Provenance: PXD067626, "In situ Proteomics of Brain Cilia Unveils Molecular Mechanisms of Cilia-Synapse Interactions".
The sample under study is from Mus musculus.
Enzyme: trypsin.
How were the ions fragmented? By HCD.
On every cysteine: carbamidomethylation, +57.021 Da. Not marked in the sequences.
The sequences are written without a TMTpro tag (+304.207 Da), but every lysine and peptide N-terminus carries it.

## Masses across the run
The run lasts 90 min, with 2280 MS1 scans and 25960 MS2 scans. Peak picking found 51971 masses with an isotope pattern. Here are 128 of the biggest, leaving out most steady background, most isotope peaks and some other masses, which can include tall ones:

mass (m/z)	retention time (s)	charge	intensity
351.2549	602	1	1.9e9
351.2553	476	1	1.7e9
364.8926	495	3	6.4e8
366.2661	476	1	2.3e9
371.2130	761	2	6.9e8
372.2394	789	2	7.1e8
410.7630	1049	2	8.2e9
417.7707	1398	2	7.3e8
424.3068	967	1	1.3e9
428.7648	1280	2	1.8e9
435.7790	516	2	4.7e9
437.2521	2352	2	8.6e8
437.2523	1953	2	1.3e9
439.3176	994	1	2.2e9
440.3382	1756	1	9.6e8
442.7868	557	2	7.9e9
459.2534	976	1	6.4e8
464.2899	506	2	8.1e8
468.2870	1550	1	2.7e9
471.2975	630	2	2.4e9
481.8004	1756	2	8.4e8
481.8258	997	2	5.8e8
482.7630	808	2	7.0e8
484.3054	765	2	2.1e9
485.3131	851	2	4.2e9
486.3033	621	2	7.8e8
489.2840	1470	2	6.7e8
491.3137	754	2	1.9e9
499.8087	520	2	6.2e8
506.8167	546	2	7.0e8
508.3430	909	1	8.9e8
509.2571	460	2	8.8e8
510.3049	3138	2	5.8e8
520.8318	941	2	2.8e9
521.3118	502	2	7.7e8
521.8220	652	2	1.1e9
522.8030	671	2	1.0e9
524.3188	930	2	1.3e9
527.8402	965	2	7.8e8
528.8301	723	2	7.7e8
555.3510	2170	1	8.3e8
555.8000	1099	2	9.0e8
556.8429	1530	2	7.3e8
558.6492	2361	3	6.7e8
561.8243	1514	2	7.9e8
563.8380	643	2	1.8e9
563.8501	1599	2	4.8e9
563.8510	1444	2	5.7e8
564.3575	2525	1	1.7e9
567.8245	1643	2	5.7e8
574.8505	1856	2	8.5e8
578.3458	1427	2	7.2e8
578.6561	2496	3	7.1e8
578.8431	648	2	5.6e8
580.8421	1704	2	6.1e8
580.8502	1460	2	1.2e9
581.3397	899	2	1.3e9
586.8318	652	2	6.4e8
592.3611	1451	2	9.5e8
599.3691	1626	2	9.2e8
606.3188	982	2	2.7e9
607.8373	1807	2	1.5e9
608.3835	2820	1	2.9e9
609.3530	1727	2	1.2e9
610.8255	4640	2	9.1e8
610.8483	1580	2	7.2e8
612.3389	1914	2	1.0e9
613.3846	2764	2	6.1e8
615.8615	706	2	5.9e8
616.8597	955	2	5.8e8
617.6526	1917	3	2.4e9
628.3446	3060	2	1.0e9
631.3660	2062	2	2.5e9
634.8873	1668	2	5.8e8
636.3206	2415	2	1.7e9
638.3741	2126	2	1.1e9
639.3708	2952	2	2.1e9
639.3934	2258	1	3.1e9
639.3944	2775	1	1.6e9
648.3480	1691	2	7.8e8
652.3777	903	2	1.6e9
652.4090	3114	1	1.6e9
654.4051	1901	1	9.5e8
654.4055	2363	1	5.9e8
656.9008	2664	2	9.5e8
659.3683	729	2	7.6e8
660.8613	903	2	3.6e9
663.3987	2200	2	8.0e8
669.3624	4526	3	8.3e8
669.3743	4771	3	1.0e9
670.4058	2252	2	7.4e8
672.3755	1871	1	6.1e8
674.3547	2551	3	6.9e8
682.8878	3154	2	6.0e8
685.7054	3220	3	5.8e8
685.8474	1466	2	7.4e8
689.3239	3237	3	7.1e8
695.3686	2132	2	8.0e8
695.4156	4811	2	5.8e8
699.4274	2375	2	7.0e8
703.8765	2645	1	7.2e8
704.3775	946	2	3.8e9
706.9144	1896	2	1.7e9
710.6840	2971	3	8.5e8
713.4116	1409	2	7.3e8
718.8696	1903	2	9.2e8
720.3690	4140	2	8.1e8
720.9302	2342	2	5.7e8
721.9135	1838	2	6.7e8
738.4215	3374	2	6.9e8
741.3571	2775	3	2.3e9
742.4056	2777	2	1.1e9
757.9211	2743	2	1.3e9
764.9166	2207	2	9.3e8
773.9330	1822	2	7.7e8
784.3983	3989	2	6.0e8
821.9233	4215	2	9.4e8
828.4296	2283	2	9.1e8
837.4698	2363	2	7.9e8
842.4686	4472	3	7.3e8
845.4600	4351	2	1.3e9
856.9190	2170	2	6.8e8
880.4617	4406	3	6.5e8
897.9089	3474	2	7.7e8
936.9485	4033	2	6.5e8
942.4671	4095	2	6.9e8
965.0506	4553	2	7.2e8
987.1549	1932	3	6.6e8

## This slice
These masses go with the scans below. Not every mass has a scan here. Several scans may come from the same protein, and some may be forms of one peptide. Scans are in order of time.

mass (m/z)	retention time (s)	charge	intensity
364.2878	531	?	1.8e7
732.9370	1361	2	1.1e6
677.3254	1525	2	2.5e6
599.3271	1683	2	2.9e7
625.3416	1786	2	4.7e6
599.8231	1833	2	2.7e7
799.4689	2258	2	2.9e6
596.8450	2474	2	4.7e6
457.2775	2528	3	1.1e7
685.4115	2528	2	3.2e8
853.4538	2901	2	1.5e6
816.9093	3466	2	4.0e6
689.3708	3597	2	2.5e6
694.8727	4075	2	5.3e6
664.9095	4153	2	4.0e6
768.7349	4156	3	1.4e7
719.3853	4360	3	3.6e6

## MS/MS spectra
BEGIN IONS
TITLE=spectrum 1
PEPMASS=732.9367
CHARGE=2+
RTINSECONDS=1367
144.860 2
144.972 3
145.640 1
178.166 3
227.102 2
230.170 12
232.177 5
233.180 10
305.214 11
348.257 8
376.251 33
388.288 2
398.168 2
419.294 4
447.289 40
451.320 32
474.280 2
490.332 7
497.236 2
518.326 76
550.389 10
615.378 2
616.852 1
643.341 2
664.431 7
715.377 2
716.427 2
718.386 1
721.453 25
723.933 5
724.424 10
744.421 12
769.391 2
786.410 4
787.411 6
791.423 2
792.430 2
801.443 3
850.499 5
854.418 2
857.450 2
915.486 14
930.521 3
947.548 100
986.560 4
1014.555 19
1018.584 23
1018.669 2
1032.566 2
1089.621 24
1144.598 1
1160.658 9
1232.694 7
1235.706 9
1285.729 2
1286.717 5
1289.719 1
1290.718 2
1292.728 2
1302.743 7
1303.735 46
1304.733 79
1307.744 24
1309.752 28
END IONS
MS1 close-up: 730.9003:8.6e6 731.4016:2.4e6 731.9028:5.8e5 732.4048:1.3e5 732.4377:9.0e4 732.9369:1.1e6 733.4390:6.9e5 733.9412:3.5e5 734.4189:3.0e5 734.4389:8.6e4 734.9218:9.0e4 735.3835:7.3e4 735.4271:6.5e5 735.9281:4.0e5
Sequence: AAAPEGNVK
ID confidence: 99%
Other possibilities: none found
Labelled peaks: 451.320 = y1, 550.389 = y2, 664.431 = y3, 721.453 = y4, 850.499 = y5, 947.548 = y6, 474.280 = y6^2, 1018.584 = y7, 1089.621 = y8, 376.251 = b1, 447.289 = b2, 518.326 = b3, 615.378 = b4, 744.421 = b5, 801.443 = b6, 915.486 = b7, 1014.555 = b8, 930.521 = y6-17, 348.257 = a1, 419.294 = a2, 490.332 = a3, 716.427 = a5, 986.560 = a8, 723.933 = precursor-18^2, 724.424 = precursor-17^2, 227.102 = int PE, 398.168 = int PEGN, 497.236 = int PEGNV, 305.214 = tag ion

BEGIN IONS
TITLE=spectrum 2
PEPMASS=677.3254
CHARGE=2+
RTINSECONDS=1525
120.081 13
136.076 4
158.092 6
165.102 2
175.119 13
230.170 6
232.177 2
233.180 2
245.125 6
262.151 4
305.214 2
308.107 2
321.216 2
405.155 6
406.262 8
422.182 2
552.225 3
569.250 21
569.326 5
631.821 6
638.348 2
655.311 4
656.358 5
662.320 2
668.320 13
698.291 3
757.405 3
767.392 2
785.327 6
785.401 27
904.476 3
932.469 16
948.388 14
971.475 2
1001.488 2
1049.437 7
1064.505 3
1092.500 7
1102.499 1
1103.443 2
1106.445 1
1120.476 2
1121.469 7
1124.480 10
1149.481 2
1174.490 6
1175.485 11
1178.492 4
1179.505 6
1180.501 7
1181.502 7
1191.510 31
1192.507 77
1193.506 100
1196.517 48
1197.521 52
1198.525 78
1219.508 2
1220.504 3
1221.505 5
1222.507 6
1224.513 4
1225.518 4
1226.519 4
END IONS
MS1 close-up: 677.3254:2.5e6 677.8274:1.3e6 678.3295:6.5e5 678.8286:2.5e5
Sequence: TYSEFCSR
ID confidence: 99%
Other possibilities: none found
Labelled peaks: 175.119 = y1, 262.151 = y2, 422.182 = y3, 569.250 = y4, 698.291 = y5, 785.327 = y6, 948.388 = y7, 406.262 = b1, 569.326 = b2, 656.358 = b3, 785.401 = b4, 932.469 = b5, 1092.500 = b6, 158.092 = y1-17, 245.125 = y2-17, 405.155 = y3-17, 552.225 = y4-17, 638.348 = b3-18, 767.392 = b4-18, 757.405 = a4, 904.476 = a5, 1064.505 = a6, 668.320 = precursor-18^2, 120.081 = F immonium, 136.076 = Y immonium, 305.214 = tag ion

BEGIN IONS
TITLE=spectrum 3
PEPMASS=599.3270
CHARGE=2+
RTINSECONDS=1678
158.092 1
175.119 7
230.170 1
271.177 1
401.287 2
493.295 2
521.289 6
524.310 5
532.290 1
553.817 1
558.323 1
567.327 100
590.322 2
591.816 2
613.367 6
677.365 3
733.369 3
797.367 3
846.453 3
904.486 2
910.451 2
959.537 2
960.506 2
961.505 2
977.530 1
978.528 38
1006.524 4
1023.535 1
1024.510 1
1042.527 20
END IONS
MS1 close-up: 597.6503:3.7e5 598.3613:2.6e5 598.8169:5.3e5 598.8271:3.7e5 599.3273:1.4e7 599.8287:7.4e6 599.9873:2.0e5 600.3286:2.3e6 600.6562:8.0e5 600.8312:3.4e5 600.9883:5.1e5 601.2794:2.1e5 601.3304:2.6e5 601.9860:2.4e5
Sequence: TDM(ox)ELLR
ID confidence: 85%
Other possibilities: none found
Labelled peaks: 175.119 = y1, 401.287 = y3, 677.365 = y5, 521.289 = b2, 797.367 = b4, 910.451 = b5, 1023.535 = b6, 158.092 = y1-17, 271.177 = y2-17, 613.367 = y5-64, 733.369 = b4-64, 846.453 = b5-64, 959.537 = b6-64, 493.295 = a2, 567.327 = precursor-64^2, 590.322 = precursor-18^2

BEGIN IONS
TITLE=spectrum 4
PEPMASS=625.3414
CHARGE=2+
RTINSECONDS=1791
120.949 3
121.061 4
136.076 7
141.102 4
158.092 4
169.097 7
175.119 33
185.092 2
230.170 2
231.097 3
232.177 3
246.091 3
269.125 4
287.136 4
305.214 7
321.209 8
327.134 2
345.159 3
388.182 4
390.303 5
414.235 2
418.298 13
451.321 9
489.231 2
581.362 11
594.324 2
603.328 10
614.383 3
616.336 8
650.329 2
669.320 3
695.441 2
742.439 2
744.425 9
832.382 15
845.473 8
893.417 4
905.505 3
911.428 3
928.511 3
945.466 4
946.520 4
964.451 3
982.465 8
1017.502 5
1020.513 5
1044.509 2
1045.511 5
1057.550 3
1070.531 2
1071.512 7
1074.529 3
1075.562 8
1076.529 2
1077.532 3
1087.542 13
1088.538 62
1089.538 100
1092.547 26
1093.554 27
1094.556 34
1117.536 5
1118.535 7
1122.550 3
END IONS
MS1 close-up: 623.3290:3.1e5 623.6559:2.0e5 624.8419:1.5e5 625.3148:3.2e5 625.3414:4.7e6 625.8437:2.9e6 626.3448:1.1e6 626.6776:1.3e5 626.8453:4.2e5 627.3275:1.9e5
Sequence: IYYTTER
ID confidence: 99%
Other possibilities: none found
Labelled peaks: 175.119 = y1, 669.320 = y5, 832.382 = y6, 418.298 = b1, 581.362 = b2, 744.425 = b3, 845.473 = b4, 946.520 = b5, 1075.562 = b6, 158.092 = y1-17, 287.136 = y2-17, 388.182 = y3-17, 489.231 = y4-17, 928.511 = b5-18, 1057.550 = b6-18, 390.303 = a1, 616.336 = precursor-18^2, 136.076 = Y immonium, 305.214 = tag ion

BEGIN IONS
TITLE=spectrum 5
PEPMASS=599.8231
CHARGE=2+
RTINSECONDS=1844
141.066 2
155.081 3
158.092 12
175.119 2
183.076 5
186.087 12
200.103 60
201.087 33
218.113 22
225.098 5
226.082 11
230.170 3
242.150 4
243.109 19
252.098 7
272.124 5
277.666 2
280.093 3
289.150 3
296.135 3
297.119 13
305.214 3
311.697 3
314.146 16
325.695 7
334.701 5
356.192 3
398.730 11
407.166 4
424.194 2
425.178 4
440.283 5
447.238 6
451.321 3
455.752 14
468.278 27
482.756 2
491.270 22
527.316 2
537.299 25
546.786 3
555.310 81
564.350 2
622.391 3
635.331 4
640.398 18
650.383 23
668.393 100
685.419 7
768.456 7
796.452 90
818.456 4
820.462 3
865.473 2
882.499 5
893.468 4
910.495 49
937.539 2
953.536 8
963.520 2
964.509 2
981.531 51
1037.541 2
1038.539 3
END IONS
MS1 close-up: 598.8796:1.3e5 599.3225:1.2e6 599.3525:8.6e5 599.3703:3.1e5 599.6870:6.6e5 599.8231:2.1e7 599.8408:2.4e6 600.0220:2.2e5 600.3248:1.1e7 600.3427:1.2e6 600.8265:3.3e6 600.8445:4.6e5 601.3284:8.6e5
Sequence: YSIQNAQA
ID confidence: 99%
Other possibilities: none found
Labelled peaks: 218.113 = y2, 289.150 = y3, 468.278 = b1, 555.310 = b2, 668.393 = b3, 796.452 = b4, 910.495 = b5, 981.531 = b6, 200.103 = y2-18, 201.087 = y2-17, 272.124 = y3-17, 537.299 = b2-18, 650.383 = b3-18, 893.468 = b5-17, 963.520 = b6-18, 964.509 = b6-17, 440.283 = a1, 527.316 = a2, 640.398 = a3, 768.456 = a4, 882.499 = a5, 953.536 = a6, 158.092 = int NA-28, 186.087 = int NA, 242.150 = int IQ, 243.109 = int QN, 314.146 = int QNA, 356.192 = int IQN, 305.214 = tag ion

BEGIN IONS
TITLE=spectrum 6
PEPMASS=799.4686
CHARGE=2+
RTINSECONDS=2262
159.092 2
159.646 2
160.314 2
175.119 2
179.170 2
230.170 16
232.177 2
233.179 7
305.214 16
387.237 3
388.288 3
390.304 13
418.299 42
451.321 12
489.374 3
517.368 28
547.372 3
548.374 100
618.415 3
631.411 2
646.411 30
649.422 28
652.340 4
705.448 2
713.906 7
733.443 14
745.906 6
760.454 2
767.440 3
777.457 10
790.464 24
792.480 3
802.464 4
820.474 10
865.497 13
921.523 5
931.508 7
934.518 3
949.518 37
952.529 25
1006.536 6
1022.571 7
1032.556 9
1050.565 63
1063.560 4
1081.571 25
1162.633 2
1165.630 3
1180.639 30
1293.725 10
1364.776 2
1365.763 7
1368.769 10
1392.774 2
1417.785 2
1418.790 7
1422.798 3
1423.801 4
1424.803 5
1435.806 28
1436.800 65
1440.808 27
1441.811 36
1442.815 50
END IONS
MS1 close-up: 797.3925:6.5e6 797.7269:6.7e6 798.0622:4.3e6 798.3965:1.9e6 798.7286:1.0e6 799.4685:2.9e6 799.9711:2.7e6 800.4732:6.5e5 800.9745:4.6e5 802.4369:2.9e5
Sequence: LVESSETPK
ID confidence: 99%
Other possibilities: none found
Labelled peaks: 451.321 = y1, 548.374 = y2, 649.422 = y3, 865.497 = y5, 952.529 = y6, 1081.571 = y7, 1180.639 = y8, 418.299 = b1, 517.368 = b2, 646.411 = b3, 733.443 = b4, 820.474 = b5, 949.518 = b6, 1050.565 = b7, 631.411 = y3-18, 760.454 = y4-18, 934.518 = y6-18, 1063.560 = y7-18, 1162.633 = y8-18, 802.464 = b5-18, 931.508 = b6-18, 1032.556 = b7-18, 390.304 = a1, 489.374 = a2, 618.415 = a3, 705.448 = a4, 792.480 = a5, 921.523 = a6, 1022.571 = a7, 790.464 = precursor-18^2, 305.214 = tag ion

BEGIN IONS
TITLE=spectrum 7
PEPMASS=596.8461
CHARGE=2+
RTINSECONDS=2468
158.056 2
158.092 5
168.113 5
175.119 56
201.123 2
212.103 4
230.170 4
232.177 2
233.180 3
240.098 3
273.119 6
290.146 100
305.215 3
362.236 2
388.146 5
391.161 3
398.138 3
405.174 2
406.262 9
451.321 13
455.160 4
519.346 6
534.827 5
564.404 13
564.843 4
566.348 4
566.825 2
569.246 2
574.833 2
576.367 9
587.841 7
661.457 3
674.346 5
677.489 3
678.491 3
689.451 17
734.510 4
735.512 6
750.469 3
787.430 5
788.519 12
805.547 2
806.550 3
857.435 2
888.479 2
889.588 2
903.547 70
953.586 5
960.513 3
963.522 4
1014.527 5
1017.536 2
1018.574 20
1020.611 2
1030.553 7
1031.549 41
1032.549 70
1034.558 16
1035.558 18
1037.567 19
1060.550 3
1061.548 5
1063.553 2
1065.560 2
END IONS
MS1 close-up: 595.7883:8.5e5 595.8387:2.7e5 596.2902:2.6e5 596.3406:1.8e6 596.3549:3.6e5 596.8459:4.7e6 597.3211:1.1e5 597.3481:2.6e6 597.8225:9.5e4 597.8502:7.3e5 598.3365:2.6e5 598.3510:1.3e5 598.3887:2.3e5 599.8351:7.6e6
Sequence: TLGLVDDR
ID confidence: 99%
Other possibilities: none found
Labelled peaks: 175.119 = y1, 290.146 = y2, 405.174 = y3, 674.346 = y6, 787.430 = y7, 406.262 = b1, 519.346 = b2, 576.367 = b3, 689.451 = b4, 788.519 = b5, 903.547 = b6, 1018.574 = b7, 158.092 = y1-17, 273.119 = y2-17, 388.146 = y3-17, 661.457 = a4, 587.841 = precursor-18^2, 305.215 = tag ion

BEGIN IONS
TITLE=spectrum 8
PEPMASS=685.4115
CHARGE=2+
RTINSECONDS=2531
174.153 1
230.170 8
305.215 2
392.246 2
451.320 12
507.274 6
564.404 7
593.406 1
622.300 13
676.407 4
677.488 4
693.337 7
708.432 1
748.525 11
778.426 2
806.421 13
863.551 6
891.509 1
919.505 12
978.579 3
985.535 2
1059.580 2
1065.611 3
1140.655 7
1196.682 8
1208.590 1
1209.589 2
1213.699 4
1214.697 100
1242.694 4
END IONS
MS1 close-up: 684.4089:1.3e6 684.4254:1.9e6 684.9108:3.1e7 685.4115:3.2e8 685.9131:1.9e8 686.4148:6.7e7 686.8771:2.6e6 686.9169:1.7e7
Sequence: SDDALLK
ID confidence: 99%
Other possibilities: none found
Labelled peaks: 451.320 = y1, 564.404 = y2, 677.488 = y3, 748.525 = y4, 863.551 = y5, 978.579 = y6, 392.246 = b1, 507.274 = b2, 622.300 = b3, 693.337 = b4, 806.421 = b5, 919.505 = b6, 778.426 = a5, 891.509 = a6, 676.407 = precursor-18^2, 305.215 = tag ion

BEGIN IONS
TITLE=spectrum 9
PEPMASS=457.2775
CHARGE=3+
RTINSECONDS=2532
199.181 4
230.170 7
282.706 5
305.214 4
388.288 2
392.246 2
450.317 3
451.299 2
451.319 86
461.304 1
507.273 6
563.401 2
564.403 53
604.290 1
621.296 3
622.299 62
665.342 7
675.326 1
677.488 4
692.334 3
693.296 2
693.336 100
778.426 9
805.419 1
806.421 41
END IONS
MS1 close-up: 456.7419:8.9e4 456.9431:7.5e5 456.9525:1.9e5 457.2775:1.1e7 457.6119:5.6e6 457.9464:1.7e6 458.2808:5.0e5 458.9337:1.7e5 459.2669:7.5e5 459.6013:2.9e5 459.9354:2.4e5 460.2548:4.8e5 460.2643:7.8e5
Same neutral mass as scan 8, in a different charge state and at about the same time. The peaks in common include scan 8's b1, b2, b3, b4, b5, y1, y2 and y3.
Sequence: SDDALLK
ID confidence: 99%
Other possibilities: none found
Labelled peaks: 451.319 = y1, 564.403 = y2, 282.706 = y2^2, 677.488 = y3, 392.246 = b1, 507.273 = b2, 622.299 = b3, 693.336 = b4, 806.421 = b5, 604.290 = b3-18, 675.326 = b4-18, 665.342 = a4, 778.426 = a5, 305.214 = tag ion

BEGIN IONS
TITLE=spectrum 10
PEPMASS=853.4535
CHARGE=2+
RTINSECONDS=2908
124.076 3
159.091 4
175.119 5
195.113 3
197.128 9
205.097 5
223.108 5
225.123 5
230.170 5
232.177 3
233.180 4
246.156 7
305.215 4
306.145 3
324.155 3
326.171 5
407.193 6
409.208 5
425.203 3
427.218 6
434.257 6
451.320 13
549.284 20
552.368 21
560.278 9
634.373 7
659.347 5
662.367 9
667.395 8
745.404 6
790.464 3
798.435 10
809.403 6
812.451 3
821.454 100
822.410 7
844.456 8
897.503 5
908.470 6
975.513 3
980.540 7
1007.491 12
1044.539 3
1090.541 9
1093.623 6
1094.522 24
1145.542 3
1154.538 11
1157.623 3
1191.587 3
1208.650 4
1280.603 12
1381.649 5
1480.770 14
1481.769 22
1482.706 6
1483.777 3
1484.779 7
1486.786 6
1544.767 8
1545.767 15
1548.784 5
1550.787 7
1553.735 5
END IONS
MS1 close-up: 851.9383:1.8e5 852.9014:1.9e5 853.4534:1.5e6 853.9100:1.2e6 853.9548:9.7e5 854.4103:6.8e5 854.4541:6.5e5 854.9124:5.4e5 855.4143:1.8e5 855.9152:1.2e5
Sequence: EDIM(ox)VMDTK
ID confidence: 99%
Other possibilities: none found
Labelled peaks: 451.320 = y1, 552.368 = y2, 667.395 = y3, 798.435 = y4, 897.503 = y5, 1044.539 = y6, 1157.623 = y7, 434.257 = b1, 549.284 = b2, 662.367 = b3, 809.403 = b4, 908.470 = b5, 1154.538 = b7, 980.540 = y6-64, 1093.623 = y7-64, 1208.650 = y8-64, 745.404 = b4-64, 975.513 = b6-64, 1090.541 = b7-64, 1191.587 = b8-64, 634.373 = a3, 821.454 = precursor-64^2, 305.215 = tag ion

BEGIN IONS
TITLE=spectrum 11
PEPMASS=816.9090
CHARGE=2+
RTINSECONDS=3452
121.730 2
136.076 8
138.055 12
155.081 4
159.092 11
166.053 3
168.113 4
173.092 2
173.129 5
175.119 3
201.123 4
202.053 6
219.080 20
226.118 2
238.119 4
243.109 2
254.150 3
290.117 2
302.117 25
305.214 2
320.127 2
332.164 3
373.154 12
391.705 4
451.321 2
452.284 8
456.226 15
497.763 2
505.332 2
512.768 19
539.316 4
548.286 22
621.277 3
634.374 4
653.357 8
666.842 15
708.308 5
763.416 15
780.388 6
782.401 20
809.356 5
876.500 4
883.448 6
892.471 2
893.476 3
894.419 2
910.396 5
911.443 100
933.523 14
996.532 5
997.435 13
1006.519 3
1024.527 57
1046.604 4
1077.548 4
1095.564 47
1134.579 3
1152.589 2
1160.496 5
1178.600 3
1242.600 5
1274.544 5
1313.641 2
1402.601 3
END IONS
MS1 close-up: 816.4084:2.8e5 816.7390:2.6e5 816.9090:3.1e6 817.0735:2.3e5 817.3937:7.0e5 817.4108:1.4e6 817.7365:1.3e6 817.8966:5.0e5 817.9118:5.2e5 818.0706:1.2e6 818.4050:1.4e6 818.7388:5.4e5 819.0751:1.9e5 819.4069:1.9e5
Sequence: FSNEEIAM(ox)ATVT
ID confidence: 99%
Other possibilities: none found
Labelled peaks: 452.284 = b1, 539.316 = b2, 653.357 = b3, 782.401 = b4, 911.443 = b5, 1024.527 = b6, 1095.564 = b7, 1242.600 = b8, 1313.641 = b9, 201.123 = y2-18, 894.419 = b5-17, 1006.519 = b6-18, 1077.548 = b7-18, 1178.600 = b8-64, 883.448 = a5, 996.532 = a6, 155.081 = int AT-18, 173.092 = int AT, 219.080 = int AM(ox), 290.117 = int AM(ox)A, 302.117 = int M(ox)AT-18, 320.127 = int M(ox)AT, 332.164 = int IAM(ox), 305.214 = tag ion

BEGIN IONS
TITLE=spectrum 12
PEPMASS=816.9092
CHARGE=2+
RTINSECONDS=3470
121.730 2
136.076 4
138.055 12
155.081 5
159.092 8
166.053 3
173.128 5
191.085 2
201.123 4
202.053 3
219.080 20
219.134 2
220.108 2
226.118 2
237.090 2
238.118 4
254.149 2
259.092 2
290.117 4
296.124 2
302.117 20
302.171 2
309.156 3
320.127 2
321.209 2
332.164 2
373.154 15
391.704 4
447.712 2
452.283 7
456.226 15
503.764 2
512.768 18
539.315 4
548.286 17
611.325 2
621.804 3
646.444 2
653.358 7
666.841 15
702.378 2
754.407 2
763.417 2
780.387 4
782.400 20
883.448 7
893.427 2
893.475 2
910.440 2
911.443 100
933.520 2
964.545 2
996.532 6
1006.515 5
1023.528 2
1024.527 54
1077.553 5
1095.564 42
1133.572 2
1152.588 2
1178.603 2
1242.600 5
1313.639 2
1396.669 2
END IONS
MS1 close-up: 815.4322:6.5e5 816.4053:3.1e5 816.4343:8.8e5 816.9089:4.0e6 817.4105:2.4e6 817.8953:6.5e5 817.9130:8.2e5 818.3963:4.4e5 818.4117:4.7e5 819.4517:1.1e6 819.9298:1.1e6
Same precursor as scan 11 and at about the same time. The peaks in common include scan 11's b2, b3, b4, b5, b6, b7, b8 and b9.
Sequence: FSNEEIAM(ox)ATVT
ID confidence: 99%
Other possibilities: none found
Labelled peaks: 219.134 = y2, 452.283 = b1, 539.315 = b2, 653.358 = b3, 782.400 = b4, 911.443 = b5, 1024.527 = b6, 1095.564 = b7, 1242.600 = b8, 1313.639 = b9, 201.123 = y2-18, 302.171 = y3-18, 893.427 = b5-18, 1006.515 = b6-18, 1077.553 = b7-18, 1178.603 = b8-64, 1396.669 = b10-18, 754.407 = a4, 883.448 = a5, 996.532 = a6, 191.085 = int AM(ox)-28, 219.080 = int AM(ox), 259.092 = int EE, 290.117 = int AM(ox)A, 302.117 = int M(ox)AT-18, 320.127 = int M(ox)AT, 332.164 = int IAM(ox)

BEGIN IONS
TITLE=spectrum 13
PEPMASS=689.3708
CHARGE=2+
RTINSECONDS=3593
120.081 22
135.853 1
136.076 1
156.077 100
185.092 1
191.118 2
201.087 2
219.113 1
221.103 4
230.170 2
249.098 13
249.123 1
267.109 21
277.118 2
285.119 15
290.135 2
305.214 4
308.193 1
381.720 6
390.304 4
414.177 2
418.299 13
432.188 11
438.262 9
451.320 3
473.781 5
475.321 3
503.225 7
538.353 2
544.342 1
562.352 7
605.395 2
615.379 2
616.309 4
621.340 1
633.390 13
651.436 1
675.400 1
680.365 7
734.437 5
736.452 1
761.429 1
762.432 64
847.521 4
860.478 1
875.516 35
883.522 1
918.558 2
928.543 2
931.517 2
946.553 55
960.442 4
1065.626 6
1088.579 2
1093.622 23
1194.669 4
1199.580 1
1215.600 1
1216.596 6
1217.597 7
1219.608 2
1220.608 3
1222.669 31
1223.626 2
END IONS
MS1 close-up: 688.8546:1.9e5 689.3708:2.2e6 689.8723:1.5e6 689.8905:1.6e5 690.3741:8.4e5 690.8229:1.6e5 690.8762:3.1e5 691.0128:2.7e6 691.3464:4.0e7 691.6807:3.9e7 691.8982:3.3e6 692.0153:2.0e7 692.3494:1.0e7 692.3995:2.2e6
Sequence: IGSAELAFEH
ID confidence: 99%
Other possibilities: none found
Labelled peaks: 156.077 = y1, 285.119 = y2, 432.188 = y3, 503.225 = y4, 616.309 = y5, 960.442 = y9, 418.299 = b1, 475.321 = b2, 562.352 = b3, 633.390 = b4, 762.432 = b5, 875.516 = b6, 946.553 = b7, 1093.622 = b8, 1222.669 = b9, 267.109 = y2-18, 414.177 = y3-18, 544.342 = b3-18, 615.379 = b4-18, 928.543 = b7-18, 390.304 = a1, 605.395 = a4, 734.437 = a5, 847.521 = a6, 918.558 = a7, 1065.626 = a8, 1194.669 = a9, 680.365 = precursor-18^2, 191.118 = int AF-28, 201.087 = int AE, 219.113 = int AF, 249.123 = int FE-28, 277.118 = int FE, 120.081 = F immonium, 305.214 = tag ion

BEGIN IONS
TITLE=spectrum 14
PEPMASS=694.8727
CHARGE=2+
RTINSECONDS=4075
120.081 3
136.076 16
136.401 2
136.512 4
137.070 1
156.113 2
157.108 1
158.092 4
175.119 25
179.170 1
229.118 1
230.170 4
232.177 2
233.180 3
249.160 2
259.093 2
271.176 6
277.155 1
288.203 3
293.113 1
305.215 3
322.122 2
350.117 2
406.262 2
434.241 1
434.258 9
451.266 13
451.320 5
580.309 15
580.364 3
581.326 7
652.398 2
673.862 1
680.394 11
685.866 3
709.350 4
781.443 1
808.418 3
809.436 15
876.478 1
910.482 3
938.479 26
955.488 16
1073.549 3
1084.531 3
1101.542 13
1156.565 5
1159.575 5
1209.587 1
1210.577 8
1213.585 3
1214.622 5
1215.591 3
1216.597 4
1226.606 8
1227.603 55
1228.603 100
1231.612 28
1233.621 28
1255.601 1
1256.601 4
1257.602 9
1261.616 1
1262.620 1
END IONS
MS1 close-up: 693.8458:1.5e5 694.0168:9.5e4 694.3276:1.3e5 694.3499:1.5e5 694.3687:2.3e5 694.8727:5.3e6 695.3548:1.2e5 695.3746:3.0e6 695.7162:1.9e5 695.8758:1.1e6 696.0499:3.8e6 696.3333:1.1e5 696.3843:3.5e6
Sequence: EFVEEYLR
ID confidence: 99%
Other possibilities: none found
Labelled peaks: 175.119 = y1, 288.203 = y2, 451.266 = y3, 580.309 = y4, 709.350 = y5, 808.418 = y6, 955.488 = y7, 434.258 = b1, 581.326 = b2, 680.394 = b3, 809.436 = b4, 938.479 = b5, 1101.542 = b6, 1214.622 = b7, 157.108 = y1-18, 158.092 = y1-17, 271.176 = y2-17, 434.241 = y3-17, 406.262 = a1, 652.398 = a3, 781.443 = a4, 910.482 = a5, 1073.549 = a6, 685.866 = precursor-18^2, 120.081 = F immonium, 136.076 = Y immonium, 305.215 = tag ion

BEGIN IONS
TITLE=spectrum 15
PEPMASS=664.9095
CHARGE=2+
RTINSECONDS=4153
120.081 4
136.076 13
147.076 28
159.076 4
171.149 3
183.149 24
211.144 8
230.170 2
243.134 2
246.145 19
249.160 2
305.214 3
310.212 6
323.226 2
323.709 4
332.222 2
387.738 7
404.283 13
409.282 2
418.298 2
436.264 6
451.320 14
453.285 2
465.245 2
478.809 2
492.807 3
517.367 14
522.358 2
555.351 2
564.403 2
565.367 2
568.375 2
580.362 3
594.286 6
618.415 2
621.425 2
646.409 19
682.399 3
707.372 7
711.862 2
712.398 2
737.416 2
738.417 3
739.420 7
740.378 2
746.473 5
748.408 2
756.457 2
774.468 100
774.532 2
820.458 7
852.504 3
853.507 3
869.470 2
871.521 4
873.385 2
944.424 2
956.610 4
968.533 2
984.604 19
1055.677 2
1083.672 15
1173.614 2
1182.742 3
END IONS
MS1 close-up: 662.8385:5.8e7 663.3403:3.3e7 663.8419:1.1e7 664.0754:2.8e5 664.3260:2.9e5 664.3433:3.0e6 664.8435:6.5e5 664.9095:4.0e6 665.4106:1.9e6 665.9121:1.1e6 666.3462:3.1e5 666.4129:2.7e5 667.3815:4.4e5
Sequence: VLEQPIVVQ
ID confidence: 99%
Other possibilities: none found
Labelled peaks: 147.076 = y1, 246.145 = y2, 555.351 = y5, 404.283 = b1, 517.367 = b2, 646.409 = b3, 774.468 = b4, 871.521 = b5, 984.604 = b6, 1083.672 = b7, 1182.742 = b8, 756.457 = b4-18, 853.507 = b5-18, 618.415 = a3, 746.473 = a4, 956.610 = a6, 1055.677 = a7, 183.149 = int PI-28, 211.144 = int PI, 243.134 = int LE, 310.212 = int PIV, 409.282 = int PIVV, 305.214 = tag ion

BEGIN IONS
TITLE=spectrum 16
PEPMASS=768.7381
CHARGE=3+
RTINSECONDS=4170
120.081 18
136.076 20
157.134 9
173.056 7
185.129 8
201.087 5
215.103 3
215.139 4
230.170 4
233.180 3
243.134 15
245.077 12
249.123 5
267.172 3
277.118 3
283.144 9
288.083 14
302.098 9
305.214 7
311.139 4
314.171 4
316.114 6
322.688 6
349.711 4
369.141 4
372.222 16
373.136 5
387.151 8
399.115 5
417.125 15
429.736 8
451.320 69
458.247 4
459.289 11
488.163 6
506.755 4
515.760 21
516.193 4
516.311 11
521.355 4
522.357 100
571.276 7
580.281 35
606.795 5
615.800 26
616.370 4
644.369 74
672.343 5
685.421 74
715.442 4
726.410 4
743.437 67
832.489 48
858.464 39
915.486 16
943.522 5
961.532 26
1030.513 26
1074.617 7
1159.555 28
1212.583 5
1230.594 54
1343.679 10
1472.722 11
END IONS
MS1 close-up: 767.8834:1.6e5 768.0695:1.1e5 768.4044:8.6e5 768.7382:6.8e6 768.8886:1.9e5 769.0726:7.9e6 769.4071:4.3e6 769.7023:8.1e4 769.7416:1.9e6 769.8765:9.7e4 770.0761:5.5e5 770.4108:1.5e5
Sequence: PGGQVDGDEALEFYAK
ID confidence: 99%
Other possibilities: none found
Labelled peaks: 451.320 = y1, 522.357 = y2, 685.421 = y3, 832.489 = y4, 961.532 = y5, 1074.617 = y6, 459.289 = b2, 516.311 = b3, 644.369 = b4, 743.437 = b5, 858.464 = b6, 915.486 = b7, 1030.513 = b8, 1159.555 = b9, 1230.594 = b10, 1343.679 = b11, 1472.722 = b12, 943.522 = y5-18, 726.410 = b5-17, 1212.583 = b10-18, 616.370 = a4, 715.442 = a5, 157.134 = int AL-28, 173.056 = int DG, 185.129 = int AL, 201.087 = int EA, 215.103 = int VD, 215.139 = int LE-28, 243.134 = int LE, 245.077 = int DE, 249.123 = int EF-28, 277.118 = int EF, 283.144 = int FY-28, 288.083 = int DGD, 302.098 = int GDE, 311.139 = int FY, 314.171 = int EAL, 316.114 = int DEA, 373.136 = int GDEA, 387.151 = int VDGD, 417.125 = int DGDE, 120.081 = F immonium, 136.076 = Y immonium, 305.214 = tag ion

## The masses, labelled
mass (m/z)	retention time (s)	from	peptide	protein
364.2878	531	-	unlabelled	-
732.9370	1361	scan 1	AAAPEGNVK	Itpr1
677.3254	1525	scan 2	TYSEFCSR	Arhgef2
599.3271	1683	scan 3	TDM(ox)ELLR	Gh1 (or a close relative)
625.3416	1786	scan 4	IYYTTER	Itpr1
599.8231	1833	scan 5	YSIQNAQA	Gh1
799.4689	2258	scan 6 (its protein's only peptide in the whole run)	LVESSETPK	Elfn1 (rests on one peptide)
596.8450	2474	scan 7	TLGLVDDR	Itpr1 (or a close relative)
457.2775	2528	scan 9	SDDALLK	Gh1 (or a close relative)
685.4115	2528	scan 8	SDDALLK	Gh1 (or a close relative)
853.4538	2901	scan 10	EDIM(ox)VMDTK	Itpr1
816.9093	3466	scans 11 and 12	FSNEEIAM(ox)ATVT	Aldoa
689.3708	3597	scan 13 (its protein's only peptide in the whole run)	IGSAELAFEH	Trappc11 (rests on one peptide)
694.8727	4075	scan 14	EFVEEYLR	Itpr1
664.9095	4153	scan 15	VLEQPIVVQ	Mrpl37
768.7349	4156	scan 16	PGGQVDGDEALEFYAK	Itpr1
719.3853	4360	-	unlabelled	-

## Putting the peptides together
- Scans 1, 4, 7, 10, 14 and 16: 6 peptides of Inositol 1,4,5-trisphosphate-gated calcium channel ITPR1 (Itpr1, P11881). These scans cover residues 29-36, 838-845, 948-956, 963-971, 2175-2190 and 2226-2232 of its 2749 residues. 1 of the peptides could also come from a close relative.
- Scans 3, 5, 8 and 9: 3 peptides of Somatotropin (Gh1, P06880). These scans cover residues 68-75, 96-102 and 176-182 of its 216 residues. 2 of the peptides could also come from a close relative.